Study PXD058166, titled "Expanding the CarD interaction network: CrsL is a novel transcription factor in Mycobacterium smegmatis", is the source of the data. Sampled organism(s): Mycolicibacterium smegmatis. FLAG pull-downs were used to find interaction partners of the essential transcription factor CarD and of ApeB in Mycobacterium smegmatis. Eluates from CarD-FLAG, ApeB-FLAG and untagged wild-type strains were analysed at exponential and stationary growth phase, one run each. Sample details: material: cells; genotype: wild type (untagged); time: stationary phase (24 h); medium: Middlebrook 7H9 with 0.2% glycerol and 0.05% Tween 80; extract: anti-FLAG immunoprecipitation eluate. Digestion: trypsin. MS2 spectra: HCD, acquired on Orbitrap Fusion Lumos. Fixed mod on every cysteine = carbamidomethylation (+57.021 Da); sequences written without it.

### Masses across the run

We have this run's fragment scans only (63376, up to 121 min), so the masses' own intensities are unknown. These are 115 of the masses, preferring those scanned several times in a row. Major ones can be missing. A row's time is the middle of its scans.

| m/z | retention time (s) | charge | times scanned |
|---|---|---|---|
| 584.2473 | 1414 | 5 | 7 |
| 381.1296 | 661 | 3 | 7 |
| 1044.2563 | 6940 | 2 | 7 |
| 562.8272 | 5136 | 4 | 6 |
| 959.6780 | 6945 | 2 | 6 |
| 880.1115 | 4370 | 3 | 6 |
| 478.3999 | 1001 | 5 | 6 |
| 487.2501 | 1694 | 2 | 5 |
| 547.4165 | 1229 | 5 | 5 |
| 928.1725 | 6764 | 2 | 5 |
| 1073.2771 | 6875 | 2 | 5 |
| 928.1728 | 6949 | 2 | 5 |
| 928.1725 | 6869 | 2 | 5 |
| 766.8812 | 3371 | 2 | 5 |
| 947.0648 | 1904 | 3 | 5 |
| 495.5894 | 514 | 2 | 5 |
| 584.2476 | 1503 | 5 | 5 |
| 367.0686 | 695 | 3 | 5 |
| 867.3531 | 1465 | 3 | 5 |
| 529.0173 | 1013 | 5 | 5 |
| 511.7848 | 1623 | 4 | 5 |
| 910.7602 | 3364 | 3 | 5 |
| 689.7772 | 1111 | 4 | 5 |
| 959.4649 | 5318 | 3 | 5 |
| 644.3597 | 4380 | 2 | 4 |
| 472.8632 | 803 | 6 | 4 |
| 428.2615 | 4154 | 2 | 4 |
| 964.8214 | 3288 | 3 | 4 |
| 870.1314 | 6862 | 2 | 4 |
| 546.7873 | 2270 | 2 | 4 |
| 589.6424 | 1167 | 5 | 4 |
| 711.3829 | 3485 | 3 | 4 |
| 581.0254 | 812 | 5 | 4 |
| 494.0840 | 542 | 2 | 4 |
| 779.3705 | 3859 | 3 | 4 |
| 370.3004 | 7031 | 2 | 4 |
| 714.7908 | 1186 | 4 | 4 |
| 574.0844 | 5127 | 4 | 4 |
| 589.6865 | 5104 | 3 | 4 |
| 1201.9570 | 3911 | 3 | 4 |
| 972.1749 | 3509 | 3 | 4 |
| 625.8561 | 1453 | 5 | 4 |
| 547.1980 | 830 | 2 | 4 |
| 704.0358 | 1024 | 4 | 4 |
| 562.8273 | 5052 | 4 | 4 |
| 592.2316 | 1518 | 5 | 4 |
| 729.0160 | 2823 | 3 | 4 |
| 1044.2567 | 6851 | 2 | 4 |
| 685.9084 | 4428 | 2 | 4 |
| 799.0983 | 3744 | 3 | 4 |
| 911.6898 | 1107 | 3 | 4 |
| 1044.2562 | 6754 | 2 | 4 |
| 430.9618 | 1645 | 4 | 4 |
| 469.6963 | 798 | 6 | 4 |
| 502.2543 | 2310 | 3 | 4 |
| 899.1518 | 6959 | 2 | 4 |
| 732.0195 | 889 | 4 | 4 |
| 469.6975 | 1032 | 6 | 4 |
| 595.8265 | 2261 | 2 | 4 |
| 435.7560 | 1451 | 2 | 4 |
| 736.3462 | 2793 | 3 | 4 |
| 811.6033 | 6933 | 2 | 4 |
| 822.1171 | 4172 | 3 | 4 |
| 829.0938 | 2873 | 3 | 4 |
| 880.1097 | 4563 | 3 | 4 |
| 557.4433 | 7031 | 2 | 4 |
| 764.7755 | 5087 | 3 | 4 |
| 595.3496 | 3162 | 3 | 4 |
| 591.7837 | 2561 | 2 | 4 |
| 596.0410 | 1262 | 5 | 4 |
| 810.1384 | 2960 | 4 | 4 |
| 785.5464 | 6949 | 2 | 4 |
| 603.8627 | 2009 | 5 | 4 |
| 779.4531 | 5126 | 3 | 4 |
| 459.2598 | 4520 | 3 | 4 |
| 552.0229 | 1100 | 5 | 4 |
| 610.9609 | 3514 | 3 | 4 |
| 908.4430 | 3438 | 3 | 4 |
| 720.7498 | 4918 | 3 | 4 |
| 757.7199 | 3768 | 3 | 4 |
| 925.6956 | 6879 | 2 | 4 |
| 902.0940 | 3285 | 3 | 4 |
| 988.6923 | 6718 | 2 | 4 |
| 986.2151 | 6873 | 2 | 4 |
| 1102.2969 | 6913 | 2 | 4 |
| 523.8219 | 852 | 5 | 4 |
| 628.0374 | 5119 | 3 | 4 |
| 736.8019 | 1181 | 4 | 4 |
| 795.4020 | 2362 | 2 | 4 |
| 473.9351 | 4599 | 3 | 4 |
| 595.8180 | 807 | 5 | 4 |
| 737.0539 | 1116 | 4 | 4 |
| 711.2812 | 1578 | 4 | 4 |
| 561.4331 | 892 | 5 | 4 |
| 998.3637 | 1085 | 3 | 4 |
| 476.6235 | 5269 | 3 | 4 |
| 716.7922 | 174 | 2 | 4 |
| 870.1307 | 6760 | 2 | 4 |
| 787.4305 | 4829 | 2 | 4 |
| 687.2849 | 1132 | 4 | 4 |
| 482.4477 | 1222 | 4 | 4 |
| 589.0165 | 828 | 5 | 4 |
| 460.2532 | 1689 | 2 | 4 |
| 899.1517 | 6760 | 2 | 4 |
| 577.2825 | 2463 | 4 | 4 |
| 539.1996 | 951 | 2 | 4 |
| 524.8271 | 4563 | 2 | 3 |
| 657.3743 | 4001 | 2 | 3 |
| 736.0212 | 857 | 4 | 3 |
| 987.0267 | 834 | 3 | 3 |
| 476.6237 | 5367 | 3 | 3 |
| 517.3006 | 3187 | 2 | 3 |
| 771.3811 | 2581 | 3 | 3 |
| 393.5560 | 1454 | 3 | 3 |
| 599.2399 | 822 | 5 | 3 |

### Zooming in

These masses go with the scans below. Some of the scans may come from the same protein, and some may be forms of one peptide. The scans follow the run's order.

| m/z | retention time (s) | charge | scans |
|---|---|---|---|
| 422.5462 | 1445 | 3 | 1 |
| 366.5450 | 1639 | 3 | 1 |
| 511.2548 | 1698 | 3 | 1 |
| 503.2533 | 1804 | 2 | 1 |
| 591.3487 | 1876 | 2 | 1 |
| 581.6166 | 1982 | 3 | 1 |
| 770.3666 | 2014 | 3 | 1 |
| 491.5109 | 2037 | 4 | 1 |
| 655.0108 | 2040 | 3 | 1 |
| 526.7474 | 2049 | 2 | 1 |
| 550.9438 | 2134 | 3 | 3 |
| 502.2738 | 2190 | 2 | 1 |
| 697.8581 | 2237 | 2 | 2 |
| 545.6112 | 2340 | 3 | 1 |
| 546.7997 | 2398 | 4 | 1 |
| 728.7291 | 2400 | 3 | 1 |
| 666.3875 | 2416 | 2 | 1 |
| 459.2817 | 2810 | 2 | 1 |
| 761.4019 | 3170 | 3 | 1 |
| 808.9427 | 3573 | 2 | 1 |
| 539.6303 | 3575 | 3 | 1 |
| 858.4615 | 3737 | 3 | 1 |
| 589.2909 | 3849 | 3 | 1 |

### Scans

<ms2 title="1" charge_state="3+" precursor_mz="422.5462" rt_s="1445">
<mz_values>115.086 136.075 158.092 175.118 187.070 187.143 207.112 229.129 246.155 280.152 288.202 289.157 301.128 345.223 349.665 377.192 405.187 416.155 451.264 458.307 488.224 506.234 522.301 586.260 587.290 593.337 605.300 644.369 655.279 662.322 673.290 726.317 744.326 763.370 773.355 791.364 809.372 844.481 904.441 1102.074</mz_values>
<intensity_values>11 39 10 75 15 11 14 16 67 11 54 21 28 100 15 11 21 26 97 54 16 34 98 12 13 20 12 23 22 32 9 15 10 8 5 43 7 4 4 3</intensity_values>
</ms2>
Identified fragments: 175.118 = y(1)+; 288.202 = y(2)+; 451.264 = y(3)+; 522.301 = y(4)+; 593.337 = y(5)+; 301.128 = b(2)+; 416.155 = b(3)+; 586.260 = b(5)+; 673.290 = b(6)+; 744.326 = b(7)+; 158.092 = y(1)-NH3+; 655.279 = b(6)-H2O+; 726.317 = b(7)-H2O+; 136.075 = imm Y
Suggested sequence: YHDLGSAAYIR
Chance of being right: 0.99
Likely interfering peptide: EGVHTVGELVAR/3 at m/z 422.90, with 187.070 = b(2)+; 246.155 = y(2)+; 345.223 = y(3)+; 458.307 = y(4)+; 644.369 = y(6)+; 809.372 = b(8)+; 844.481 = y(8)+

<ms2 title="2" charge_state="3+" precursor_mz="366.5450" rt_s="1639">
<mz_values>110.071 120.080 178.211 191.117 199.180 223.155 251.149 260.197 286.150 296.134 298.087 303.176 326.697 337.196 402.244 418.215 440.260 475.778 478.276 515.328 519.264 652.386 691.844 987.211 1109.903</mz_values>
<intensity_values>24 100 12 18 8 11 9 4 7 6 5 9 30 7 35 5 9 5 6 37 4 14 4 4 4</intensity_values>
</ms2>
Identified fragments: 303.176 = y(3)+; 402.244 = y(4)+; 515.328 = y(5)+; 652.386 = y(6)+; 326.697 = y(6)++; 440.260 = y(9)++; 475.778 = y(10)++; 286.150 = y(3)-NH3+; 191.117 = a(2)+; 223.155 = internal LH-CO; 251.149 = internal LH; 110.071 = imm H; 120.080 = imm F
Suggested sequence: FAGGLHIVAGR
Chance of being right: 0.99

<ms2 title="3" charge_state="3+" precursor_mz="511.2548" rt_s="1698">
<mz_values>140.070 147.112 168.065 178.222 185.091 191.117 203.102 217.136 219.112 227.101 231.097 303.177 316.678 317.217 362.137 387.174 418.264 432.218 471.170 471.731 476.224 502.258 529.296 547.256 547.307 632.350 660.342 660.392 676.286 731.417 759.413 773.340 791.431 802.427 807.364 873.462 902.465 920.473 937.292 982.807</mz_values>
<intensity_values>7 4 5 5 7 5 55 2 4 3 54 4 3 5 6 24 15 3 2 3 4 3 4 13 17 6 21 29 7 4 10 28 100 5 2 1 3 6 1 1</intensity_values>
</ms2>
Identified fragments: 303.177 = y(2)+; 432.218 = y(3)+; 676.286 = y(5)+; 773.340 = y(6)+; 387.174 = y(6)++; 476.224 = b(4)+; 547.256 = b(5)+; 660.342 = b(6)+; 759.413 = b(7)+; 632.350 = a(6)+; 731.417 = a(7)+; 471.170 = internal PEDE
Suggested sequence: GRFDAIVPEDEQR
Chance of being right: 0.99
Likely interfering peptide: TEMLETGLK/2 at m/z 511.27, with 147.112 = y(1)+; 231.097 = b(2)+; 317.217 = y(3)+; 362.137 = b(3)+; 418.264 = y(4)+; 547.307 = y(5)+; 660.392 = y(6)+; 791.431 = y(7)+; 920.473 = y(8)+

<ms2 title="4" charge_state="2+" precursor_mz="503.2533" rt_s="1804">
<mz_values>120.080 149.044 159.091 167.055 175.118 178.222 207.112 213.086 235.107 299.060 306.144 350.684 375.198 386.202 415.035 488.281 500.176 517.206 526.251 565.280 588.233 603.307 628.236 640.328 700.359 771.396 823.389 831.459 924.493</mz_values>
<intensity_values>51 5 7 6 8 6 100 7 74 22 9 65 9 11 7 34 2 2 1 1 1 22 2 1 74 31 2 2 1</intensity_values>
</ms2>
Identified fragments: 175.118 = y(1)+; 375.198 = y(3)+; 488.281 = y(4)+; 603.307 = y(5)+; 700.359 = y(6)+; 350.684 = y(6)++; 771.396 = y(7)+; 386.202 = y(7)++; 235.107 = b(2)+; 306.144 = b(3)+; 207.112 = a(2)+; 213.086 = internal PD; 526.251 = internal PDLAE; 120.080 = imm F
Suggested sequence: SFAPDLAER
Chance of being right: 0.99

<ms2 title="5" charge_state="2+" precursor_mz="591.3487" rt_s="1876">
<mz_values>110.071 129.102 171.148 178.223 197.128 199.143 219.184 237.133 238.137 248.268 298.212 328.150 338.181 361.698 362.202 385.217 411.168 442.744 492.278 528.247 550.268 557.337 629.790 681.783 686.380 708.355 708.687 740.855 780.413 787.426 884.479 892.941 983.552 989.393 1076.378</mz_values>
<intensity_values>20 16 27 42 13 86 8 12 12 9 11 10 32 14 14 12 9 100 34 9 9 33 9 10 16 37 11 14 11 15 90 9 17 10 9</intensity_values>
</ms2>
Identified fragments: 557.337 = y(5)+; 686.380 = y(6)+; 787.426 = y(7)+; 884.479 = y(8)+; 442.744 = y(8)++; 983.552 = y(9)+; 492.278 = y(9)++; 199.143 = b(2)+; 298.212 = b(3)+; 171.148 = a(2)+; 197.128 = internal VP; 328.150 = internal PTE
Suggested sequence: VVVPTEPSVVR
Chance of being right: 0.99

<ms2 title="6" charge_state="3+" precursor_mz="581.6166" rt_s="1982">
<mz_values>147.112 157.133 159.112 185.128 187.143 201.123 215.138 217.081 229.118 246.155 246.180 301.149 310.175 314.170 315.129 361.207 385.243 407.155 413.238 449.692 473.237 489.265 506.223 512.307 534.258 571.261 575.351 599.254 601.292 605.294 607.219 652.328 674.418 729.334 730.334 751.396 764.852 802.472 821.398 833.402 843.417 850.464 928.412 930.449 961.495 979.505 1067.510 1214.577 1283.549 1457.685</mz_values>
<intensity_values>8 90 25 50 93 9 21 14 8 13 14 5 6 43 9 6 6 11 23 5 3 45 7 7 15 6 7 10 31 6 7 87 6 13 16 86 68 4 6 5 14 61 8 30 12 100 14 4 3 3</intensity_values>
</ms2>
Identified fragments: 246.155 = y(2)+; 601.292 = y(5)+; 301.149 = y(5)++; 730.334 = y(6)+; 843.417 = y(7)+; 930.449 = y(8)+; 1067.510 = y(9)+; 534.258 = y(9)++; 1214.577 = y(10)+; 729.334 = y(12)++; 764.852 = y(13)++; 821.398 = y(14)++; 215.138 = b(2)+; 187.143 = a(2)+; 315.129 = internal ANE
Suggested sequence: TLANEFHSIEPEEAR
Chance of being right: 0.99
Likely interfering peptide: AIEVVYGADVK/2 at m/z 582.32, with 147.112 = y(1)+; 185.128 = b(2)+; 246.180 = y(2)+; 314.170 = b(3)+; 361.207 = y(3)+; 413.238 = b(4)+; 489.265 = y(5)+; 512.307 = b(5)+; 652.328 = y(6)+; 751.396 = y(7)+; 850.464 = y(8)+; 979.505 = y(9)+

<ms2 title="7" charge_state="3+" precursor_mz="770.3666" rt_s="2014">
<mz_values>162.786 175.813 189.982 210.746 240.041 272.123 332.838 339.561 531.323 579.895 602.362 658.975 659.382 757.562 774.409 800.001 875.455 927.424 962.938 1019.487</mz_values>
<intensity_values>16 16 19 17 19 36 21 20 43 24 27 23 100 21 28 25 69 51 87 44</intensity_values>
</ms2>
Identified fragments: 531.323 = y(5)+; 602.362 = y(6)+; 659.382 = y(7)+; 774.409 = y(8)+; 875.455 = y(9)+; 927.424 = y(17)++; 962.938 = y(18)++; 1019.487 = y(19)++; 272.123 = b(3)+
Suggested sequence: GDVLAARPDCTYDTDGASAVVR
Chance of being right: 0.90

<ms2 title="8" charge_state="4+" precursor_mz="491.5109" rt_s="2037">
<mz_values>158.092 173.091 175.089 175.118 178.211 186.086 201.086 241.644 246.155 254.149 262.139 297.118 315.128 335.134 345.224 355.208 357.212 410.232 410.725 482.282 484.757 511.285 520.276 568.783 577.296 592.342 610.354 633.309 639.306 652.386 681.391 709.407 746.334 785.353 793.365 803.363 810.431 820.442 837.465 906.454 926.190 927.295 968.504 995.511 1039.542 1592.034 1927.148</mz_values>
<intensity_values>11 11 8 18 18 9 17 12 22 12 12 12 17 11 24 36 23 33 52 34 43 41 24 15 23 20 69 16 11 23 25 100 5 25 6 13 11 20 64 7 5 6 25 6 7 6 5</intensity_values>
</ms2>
Identified fragments: 175.118 = y(1)+; 246.155 = y(2)+; 345.224 = y(3)+; 482.282 = y(4)+; 241.644 = y(4)++; 652.386 = y(6)+; 709.407 = y(7)+; 355.208 = y(7)++; 837.465 = y(8)+; 968.504 = y(9)+; 484.757 = y(9)++; 1039.542 = y(10)+; 520.276 = y(10)++; 577.296 = y(11)++; 357.212 = b(3)+; 511.285 = b(5)+; 610.354 = b(6)+; 681.391 = b(7)+; 810.431 = b(8)+; 995.511 = b(10)+; 158.092 = y(1)-NH3+; 820.442 = y(8)-NH3+; 410.725 = y(8)-NH3++; 568.783 = y(11)-NH3++; 633.309 = y(12)-NH3++; 592.342 = b(6)-H2O+; 173.091 = internal AE-CO; 186.086 = internal NA; 201.086 = internal AE; 254.149 = internal PGV; 297.118 = internal AEN-H2O; 315.128 = internal AEN
Suggested sequence: DKLPGVAENAMQGGLHVAR
Chance of being right: 0.99

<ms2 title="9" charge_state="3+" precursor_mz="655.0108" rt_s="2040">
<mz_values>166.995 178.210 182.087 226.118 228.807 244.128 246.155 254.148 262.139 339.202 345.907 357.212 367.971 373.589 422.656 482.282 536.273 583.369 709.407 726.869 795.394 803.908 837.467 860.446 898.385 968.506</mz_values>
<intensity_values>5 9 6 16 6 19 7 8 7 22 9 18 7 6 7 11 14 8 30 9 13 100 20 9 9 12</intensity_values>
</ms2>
Same neutral mass as scan 8, at another charge and at about the same time. The peaks in common include that scan's b(3)+, y(2)+, y(4)+, y(7)+, y(8)+ and y(9)+.
Identified fragments: 246.155 = y(2)+; 482.282 = y(4)+; 709.407 = y(7)+; 837.467 = y(8)+; 968.506 = y(9)+; 726.869 = y(14)++; 803.908 = y(16)++; 536.273 = y(16)+++; 860.446 = y(17)++; 244.128 = b(2)+; 357.212 = b(3)+; 795.394 = y(16)-NH3++; 226.118 = b(2)-H2O+; 339.202 = b(3)-H2O+; 254.148 = internal PGV
Suggested sequence: DKLPGVAENAMQGGLHVAR
Chance of being right: 0.90

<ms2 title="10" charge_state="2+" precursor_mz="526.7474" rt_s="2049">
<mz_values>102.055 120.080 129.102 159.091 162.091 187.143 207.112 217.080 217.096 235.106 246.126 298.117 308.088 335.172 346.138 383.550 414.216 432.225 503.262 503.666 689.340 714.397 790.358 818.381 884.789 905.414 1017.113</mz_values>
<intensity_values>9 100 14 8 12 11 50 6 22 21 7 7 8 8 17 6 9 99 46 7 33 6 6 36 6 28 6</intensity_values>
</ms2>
Identified fragments: 335.172 = y(3)+; 432.225 = y(4)+; 503.262 = y(5)+; 689.340 = y(6)+; 818.381 = y(7)+; 905.414 = y(8)+; 235.106 = b(2)+; 129.102 = y(1)-H2O+; 414.216 = y(4)-H2O+; 217.096 = b(2)-H2O+; 346.138 = b(3)-H2O+; 207.112 = a(2)+; 217.080 = internal SE; 102.055 = imm E; 120.080 = imm F; 159.091 = imm W
Suggested sequence: FSEWAPGMK
Chance of being right: 0.99

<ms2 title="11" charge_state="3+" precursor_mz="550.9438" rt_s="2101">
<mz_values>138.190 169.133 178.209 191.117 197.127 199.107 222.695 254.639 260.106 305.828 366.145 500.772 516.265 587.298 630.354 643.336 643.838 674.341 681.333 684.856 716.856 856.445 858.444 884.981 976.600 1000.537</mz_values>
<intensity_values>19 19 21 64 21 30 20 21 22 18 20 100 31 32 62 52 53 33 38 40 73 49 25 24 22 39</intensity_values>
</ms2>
Identified fragments: 674.341 = y(5)+; 1000.537 = y(8)+; 500.772 = y(8)++; 643.336 = y(11)++; 716.856 = y(12)++; 366.145 = b(3)+; 684.856 = y(12)-CH4SO++; 191.117 = a(2)+; 199.107 = internal PT; 643.838 = y(11)++ iso1
Suggested sequence: AFM(ox)LGDPTKIEQER
Chance of being right: 0.90

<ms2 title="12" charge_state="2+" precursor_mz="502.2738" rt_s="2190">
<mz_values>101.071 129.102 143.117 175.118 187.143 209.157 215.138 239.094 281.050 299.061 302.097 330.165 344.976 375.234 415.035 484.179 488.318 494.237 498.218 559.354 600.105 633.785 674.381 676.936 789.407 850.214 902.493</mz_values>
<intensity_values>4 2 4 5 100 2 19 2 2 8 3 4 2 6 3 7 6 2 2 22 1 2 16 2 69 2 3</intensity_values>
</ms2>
Identified fragments: 175.118 = y(1)+; 375.234 = y(3)+; 488.318 = y(4)+; 559.354 = y(5)+; 674.381 = y(6)+; 789.407 = y(7)+; 902.493 = y(8)+; 215.138 = b(2)+; 330.165 = b(3)+; 498.218 = b(5)-H2O+; 187.143 = a(2)+; 302.097 = internal DDA
Suggested sequence: TLDDALSIR
Chance of being right: 0.99

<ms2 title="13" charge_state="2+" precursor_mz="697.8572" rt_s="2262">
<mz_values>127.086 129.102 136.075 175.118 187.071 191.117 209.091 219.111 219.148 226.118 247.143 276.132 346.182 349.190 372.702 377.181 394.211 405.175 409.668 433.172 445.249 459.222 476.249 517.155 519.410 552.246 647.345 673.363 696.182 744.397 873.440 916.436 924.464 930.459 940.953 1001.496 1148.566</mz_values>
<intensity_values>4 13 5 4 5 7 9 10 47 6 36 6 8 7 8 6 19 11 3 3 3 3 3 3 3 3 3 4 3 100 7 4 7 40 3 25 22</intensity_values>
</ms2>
Identified fragments: 175.118 = y(1)+; 346.182 = y(3)+; 445.249 = y(4)+; 647.345 = y(6)+; 744.397 = y(7)+; 372.702 = y(7)++; 873.440 = y(8)+; 930.459 = y(9)+; 1001.496 = y(10)+; 1148.566 = y(11)+; 247.143 = b(2)+; 394.211 = b(3)+; 219.148 = a(2)+; 187.071 = internal GE; 191.117 = internal FA-CO; 219.111 = internal FA; 276.132 = internal FAG; 405.175 = internal FAGE
Suggested sequence: FVFAGEPTTVGNR
Chance of being right: 0.99

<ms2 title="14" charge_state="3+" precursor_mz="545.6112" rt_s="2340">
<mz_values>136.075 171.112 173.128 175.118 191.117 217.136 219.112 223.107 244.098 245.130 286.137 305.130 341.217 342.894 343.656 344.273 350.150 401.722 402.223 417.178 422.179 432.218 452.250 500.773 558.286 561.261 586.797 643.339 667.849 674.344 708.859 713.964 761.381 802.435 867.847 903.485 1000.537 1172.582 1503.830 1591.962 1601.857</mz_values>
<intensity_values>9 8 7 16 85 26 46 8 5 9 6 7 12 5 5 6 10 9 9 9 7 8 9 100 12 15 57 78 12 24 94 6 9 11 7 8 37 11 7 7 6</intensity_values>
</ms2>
Relative to scan 11, this peptide measures about 16.00 Da lighter. Recurring here: scan 11's y(5)+, y(8)+, y(8)++ and y(11)++. Shifted by that mass, divided by the ion's charge: scan 11's b(3)+ to 350.150, y(12)++ to 708.859.
Identified fragments: 175.118 = y(1)+; 432.218 = y(3)+; 561.261 = y(4)+; 674.344 = y(5)+; 802.435 = y(6)+; 401.722 = y(6)++; 903.485 = y(7)+; 452.250 = y(7)++; 1000.537 = y(8)+; 500.773 = y(8)++; 558.286 = y(9)++; 1172.582 = y(10)+; 586.797 = y(10)++; 643.339 = y(11)++; 708.859 = y(12)++; 219.112 = b(2)+; 350.150 = b(3)+; 191.117 = a(2)+; 171.112 = internal LG; 217.136 = internal ML-CO; 245.130 = internal ML; 286.137 = internal LGD; 417.178 = internal MLGD; 402.223 = y(6)++ iso1
Suggested sequence: AFMLGDPTKIEQER
Chance of being right: 0.99

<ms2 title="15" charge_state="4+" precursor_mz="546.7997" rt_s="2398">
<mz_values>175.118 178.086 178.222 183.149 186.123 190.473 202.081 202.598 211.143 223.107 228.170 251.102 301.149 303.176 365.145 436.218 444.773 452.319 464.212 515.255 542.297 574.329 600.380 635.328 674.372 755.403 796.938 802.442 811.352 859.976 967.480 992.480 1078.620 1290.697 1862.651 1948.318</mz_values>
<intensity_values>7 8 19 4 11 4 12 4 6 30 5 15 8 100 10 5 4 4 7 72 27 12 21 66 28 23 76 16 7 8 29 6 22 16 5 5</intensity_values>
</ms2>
Identified fragments: 175.118 = y(1)+; 303.176 = y(2)+; 515.255 = y(4)+; 542.297 = y(9)++; 635.328 = y(11)++; 796.938 = y(14)++; 574.329 = y(15)+++; 674.372 = y(18)+++; 251.102 = b(2)+; 365.145 = b(3)+; 464.212 = b(4)+; 802.442 = b(7)+; 223.107 = a(2)+; 436.218 = a(4)+; 183.149 = internal PL-CO; 202.081 = internal SN; 211.143 = internal PL; 228.170 = internal VK; 301.149 = internal SNV; 452.319 = internal KPLL
Suggested sequence: YSNVKPLLGEAIRLDPDQR
Chance of being right: 0.99

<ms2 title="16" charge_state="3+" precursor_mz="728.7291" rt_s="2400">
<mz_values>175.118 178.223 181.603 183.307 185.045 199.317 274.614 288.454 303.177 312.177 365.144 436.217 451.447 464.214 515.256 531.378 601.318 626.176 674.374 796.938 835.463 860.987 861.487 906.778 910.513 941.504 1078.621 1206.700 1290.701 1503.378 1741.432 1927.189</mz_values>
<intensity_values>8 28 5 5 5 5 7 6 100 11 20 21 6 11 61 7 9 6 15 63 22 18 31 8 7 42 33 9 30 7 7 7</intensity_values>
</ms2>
The same neutral mass as scan 15, at another charge and at about the same time. Shared peaks include scan 15's b(3)+, b(4)+, y(1)+, y(2)+, y(4)+, y(14)++ and y(18)+++.
Identified fragments: 175.118 = y(1)+; 303.177 = y(2)+; 515.256 = y(4)+; 796.938 = y(14)++; 860.987 = y(15)++; 910.513 = y(16)++; 674.374 = y(18)+++; 365.144 = b(3)+; 464.214 = b(4)+; 835.463 = b(15)++; 941.504 = b(17)++; 436.217 = a(4)+; 861.487 = y(15)++ iso1
Suggested sequence: YSNVKPLLGEAIRLDPDQR
Chance of being right: 0.90

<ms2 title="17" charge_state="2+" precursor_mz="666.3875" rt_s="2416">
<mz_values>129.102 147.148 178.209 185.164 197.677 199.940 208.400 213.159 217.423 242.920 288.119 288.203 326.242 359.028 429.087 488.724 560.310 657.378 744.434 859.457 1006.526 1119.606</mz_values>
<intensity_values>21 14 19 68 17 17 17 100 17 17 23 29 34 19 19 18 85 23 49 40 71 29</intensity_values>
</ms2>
Identified fragments: 744.434 = y(7)+; 859.457 = y(8)+; 1006.526 = y(9)+; 1119.606 = y(10)+; 560.310 = y(10)++; 213.159 = b(2)+; 326.242 = b(3)+; 129.102 = y(1)-H2O+; 185.164 = a(2)+; 657.378 = precursor-H2O++
Suggested sequence: VLLFDGGDRVLK
Chance of being right: 0.90

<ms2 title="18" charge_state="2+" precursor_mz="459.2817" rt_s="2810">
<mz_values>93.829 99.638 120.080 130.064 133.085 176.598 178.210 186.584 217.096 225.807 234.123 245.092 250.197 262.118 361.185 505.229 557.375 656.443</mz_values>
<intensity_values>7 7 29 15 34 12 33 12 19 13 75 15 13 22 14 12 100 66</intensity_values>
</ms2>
Identified fragments: 557.375 = y(5)+; 656.443 = y(6)+; 262.118 = b(2)+; 361.185 = b(3)+; 245.092 = b(2)-NH3+; 234.123 = a(2)+; 120.080 = imm F
Suggested sequence: NFVGLLVR
Chance of being right: 0.45

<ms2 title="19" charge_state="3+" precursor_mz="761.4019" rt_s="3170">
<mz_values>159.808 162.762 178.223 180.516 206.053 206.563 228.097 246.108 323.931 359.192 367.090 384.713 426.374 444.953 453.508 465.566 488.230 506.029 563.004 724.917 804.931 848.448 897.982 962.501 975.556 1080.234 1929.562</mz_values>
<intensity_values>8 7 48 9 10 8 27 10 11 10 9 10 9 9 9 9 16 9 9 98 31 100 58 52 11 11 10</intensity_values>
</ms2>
Identified fragments: 724.917 = y(15)++; 804.931 = y(16)++; 848.448 = y(17)++; 897.982 = y(18)++; 962.501 = y(19)++; 246.108 = b(3)+; 359.192 = b(4)+; 488.230 = b(5)+; 228.097 = b(3)-H2O+
Suggested sequence: SSALEVSCPGPEAALALVGAARR
Chance of being right: 0.90

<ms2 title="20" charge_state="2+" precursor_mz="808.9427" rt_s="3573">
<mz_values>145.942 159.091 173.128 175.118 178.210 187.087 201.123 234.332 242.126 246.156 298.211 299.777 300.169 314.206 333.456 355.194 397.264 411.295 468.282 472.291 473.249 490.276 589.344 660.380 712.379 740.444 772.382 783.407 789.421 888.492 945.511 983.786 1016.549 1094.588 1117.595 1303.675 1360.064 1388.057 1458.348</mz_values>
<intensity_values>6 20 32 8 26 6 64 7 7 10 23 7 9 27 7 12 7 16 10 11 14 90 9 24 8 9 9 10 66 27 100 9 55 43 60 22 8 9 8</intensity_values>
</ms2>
Identified fragments: 175.118 = y(1)+; 246.156 = y(2)+; 490.276 = y(4)+; 589.344 = y(5)+; 660.380 = y(6)+; 789.421 = y(7)+; 888.492 = y(8)+; 945.511 = y(9)+; 1016.549 = y(10)+; 1117.595 = y(11)+; 1303.675 = y(12)+; 201.123 = b(2)+; 314.206 = b(3)+; 473.249 = y(4)-NH3+; 173.128 = a(2)+; 300.169 = internal LW; 159.091 = imm W
Suggested sequence: TVLWTAGVEAVPFAR
Chance of being right: 0.99

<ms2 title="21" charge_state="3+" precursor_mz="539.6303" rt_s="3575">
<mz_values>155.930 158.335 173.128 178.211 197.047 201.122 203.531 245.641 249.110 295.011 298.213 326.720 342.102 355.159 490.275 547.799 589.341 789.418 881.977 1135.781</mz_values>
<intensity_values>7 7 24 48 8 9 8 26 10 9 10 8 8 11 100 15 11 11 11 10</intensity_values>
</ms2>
Same neutral mass as scan 20, at another charge and at about the same time. Shared peaks include that scan's b(2)+, y(4)+, y(5)+ and y(7)+.
Identified fragments: 490.275 = y(4)+; 245.641 = y(4)++; 589.341 = y(5)+; 789.418 = y(7)+; 201.122 = b(2)+; 173.128 = a(2)+
Suggested sequence: TVLWTAGVEAVPFAR
Chance of being right: 0.90

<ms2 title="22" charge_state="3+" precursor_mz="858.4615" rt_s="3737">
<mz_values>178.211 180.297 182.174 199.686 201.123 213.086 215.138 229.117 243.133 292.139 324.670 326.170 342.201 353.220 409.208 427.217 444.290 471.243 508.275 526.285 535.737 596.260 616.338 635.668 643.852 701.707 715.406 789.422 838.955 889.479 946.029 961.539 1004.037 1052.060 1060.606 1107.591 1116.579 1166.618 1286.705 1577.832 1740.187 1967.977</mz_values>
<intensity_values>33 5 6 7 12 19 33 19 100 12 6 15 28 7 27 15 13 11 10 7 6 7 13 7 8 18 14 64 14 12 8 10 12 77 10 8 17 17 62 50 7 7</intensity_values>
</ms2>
Identified fragments: 444.290 = y(4)+; 616.338 = y(6)+; 715.406 = y(7)+; 961.539 = y(9)+; 1060.606 = y(10)+; 1286.705 = y(12)+; 643.852 = y(12)++; 1577.832 = y(15)+; 789.422 = y(15)++; 838.955 = y(16)++; 889.479 = y(17)++; 946.029 = y(18)++; 1052.060 = y(20)++; 1116.579 = y(21)++; 243.133 = b(2)+; 342.201 = b(3)+; 471.243 = b(4)+; 215.138 = a(2)+; 201.123 = internal TV; 213.086 = internal PD; 229.117 = internal EV; 292.139 = internal PGH; 326.170 = internal VEP; 427.217 = internal PDLT; 526.285 = internal PDLTV
Suggested sequence: IEVEPDLTVPGHPEVFVVGDLVGR
Chance of being right: 0.99

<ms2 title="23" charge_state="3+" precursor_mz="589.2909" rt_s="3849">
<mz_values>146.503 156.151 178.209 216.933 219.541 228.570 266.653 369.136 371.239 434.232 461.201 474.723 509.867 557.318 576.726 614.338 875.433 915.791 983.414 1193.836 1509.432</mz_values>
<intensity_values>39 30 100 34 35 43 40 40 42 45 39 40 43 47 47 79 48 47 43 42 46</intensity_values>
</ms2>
Identified fragments: 371.239 = y(3)+; 557.318 = y(4)+; 614.338 = y(5)+
Suggested sequence: TASEEFTAAMLGWPVR
Chance of being right: 0.60

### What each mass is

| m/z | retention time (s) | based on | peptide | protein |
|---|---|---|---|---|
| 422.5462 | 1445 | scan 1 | YHDLGSAAYIR | FAD-dependent pyridine nucleotide-disulfide oxidoreductase (I7GBB6) |
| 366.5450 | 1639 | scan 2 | FAGGLHIVAGR | whiA |
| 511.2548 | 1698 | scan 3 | GRFDAIVPEDEQR | Methyltransferase, UbiE/COQ5 family protein (A0QRA8) |
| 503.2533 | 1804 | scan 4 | SFAPDLAER | FAD-dependent pyridine nucleotide-disulfide oxidoreductase (I7GBB6) |
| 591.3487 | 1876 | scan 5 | VVVPTEPSVVR | 4,4'-diaponeurosporenoate glycosyltransferase (I7GF76) |
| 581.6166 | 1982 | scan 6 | TLANEFHSIEPEEAR | FAD-dependent pyridine nucleotide-disulfide oxidoreductase (I7GBB6) |
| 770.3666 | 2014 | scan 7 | GDVLAARPDCTYDTDGASAVVR | 4,4'-diaponeurosporenoate glycosyltransferase (I7GF76) |
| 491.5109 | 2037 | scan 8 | DKLPGVAENAMQGGLHVAR | FAD-dependent pyridine nucleotide-disulfide oxidoreductase (I7GBB6) |
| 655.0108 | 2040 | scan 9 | DKLPGVAENAMQGGLHVAR | FAD-dependent pyridine nucleotide-disulfide oxidoreductase (I7GBB6) |
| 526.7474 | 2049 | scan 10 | FSEWAPGMK | FAD-dependent pyridine nucleotide-disulfide oxidoreductase (I7GBB6) |
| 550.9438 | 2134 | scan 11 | AFM(ox)LGDPTKIEQER | FAD-dependent pyridine nucleotide-disulfide oxidoreductase (I7GBB6) |
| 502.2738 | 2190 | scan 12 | TLDDALSIR | FAD-dependent pyridine nucleotide-disulfide oxidoreductase (I7GBB6) |
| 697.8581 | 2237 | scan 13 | FVFAGEPTTVGNR | Methyltransferase, UbiE/COQ5 family protein (A0QRA8) |
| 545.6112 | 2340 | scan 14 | AFMLGDPTKIEQER | FAD-dependent pyridine nucleotide-disulfide oxidoreductase (I7GBB6) |
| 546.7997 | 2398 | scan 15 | YSNVKPLLGEAIRLDPDQR | FAD-dependent pyridine nucleotide-disulfide oxidoreductase (I7GBB6) |
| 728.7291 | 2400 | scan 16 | YSNVKPLLGEAIRLDPDQR | FAD-dependent pyridine nucleotide-disulfide oxidoreductase (I7GBB6) |
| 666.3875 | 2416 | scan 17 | VLLFDGGDRVLK | FAD-dependent pyridine nucleotide-disulfide oxidoreductase (I7GBB6) |
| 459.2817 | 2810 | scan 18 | NFVGLLVR (only a guess) | 4,4'-diaponeurosporenoate glycosyltransferase (I7GF76), if the peptide is right |
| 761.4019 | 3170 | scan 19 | SSALEVSCPGPEAALALVGAARR | whiA |
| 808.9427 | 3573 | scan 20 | TVLWTAGVEAVPFAR | FAD-dependent pyridine nucleotide-disulfide oxidoreductase (I7GBB6) |
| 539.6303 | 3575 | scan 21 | TVLWTAGVEAVPFAR | FAD-dependent pyridine nucleotide-disulfide oxidoreductase (I7GBB6) |
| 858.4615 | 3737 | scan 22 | IEVEPDLTVPGHPEVFVVGDLVGR | FAD-dependent pyridine nucleotide-disulfide oxidoreductase (I7GBB6) |
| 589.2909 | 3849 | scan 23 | TASEEFTAAMLGWPVR (uncertain) | Methyltransferase, UbiE/COQ5 family protein (A0QRA8), if the peptide is right |

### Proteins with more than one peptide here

- Scans 1, 4, 6, 8, 9, 10, 11, 12, 14, 15, 16, 17, 20, 21 and 22: 11 peptides of FAD-dependent pyridine nucleotide-disulfide oxidoreductase (MSMEI_3376, I7GBB6). These scans cover residues 71-89, 124-141, 189-224, 267-281, 297-339, 355-365 and 421-434 of its 459 residues.
- Scans 2 and 19: 2 peptides of Probable cell division protein WhiA (whiA, A0QWV9). These scans cover residues 32-42 and 146-168 of its 327 residues.
- Scans 3 and 13: 2 peptides of Methyltransferase, UbiE/COQ5 family protein (MSMEG_1049, A0QRA8). These scans cover residues 61-73 and 176-188 of its 326 residues. Scan 23 may belong here too.
- Scans 5 and 7: 2 peptides of 4,4'-diaponeurosporenoate glycosyltransferase (MSMEI_5803, I7GF76). These scans cover residues 118-139 and 194-204 of its 695 residues. Scan 18 may belong here too.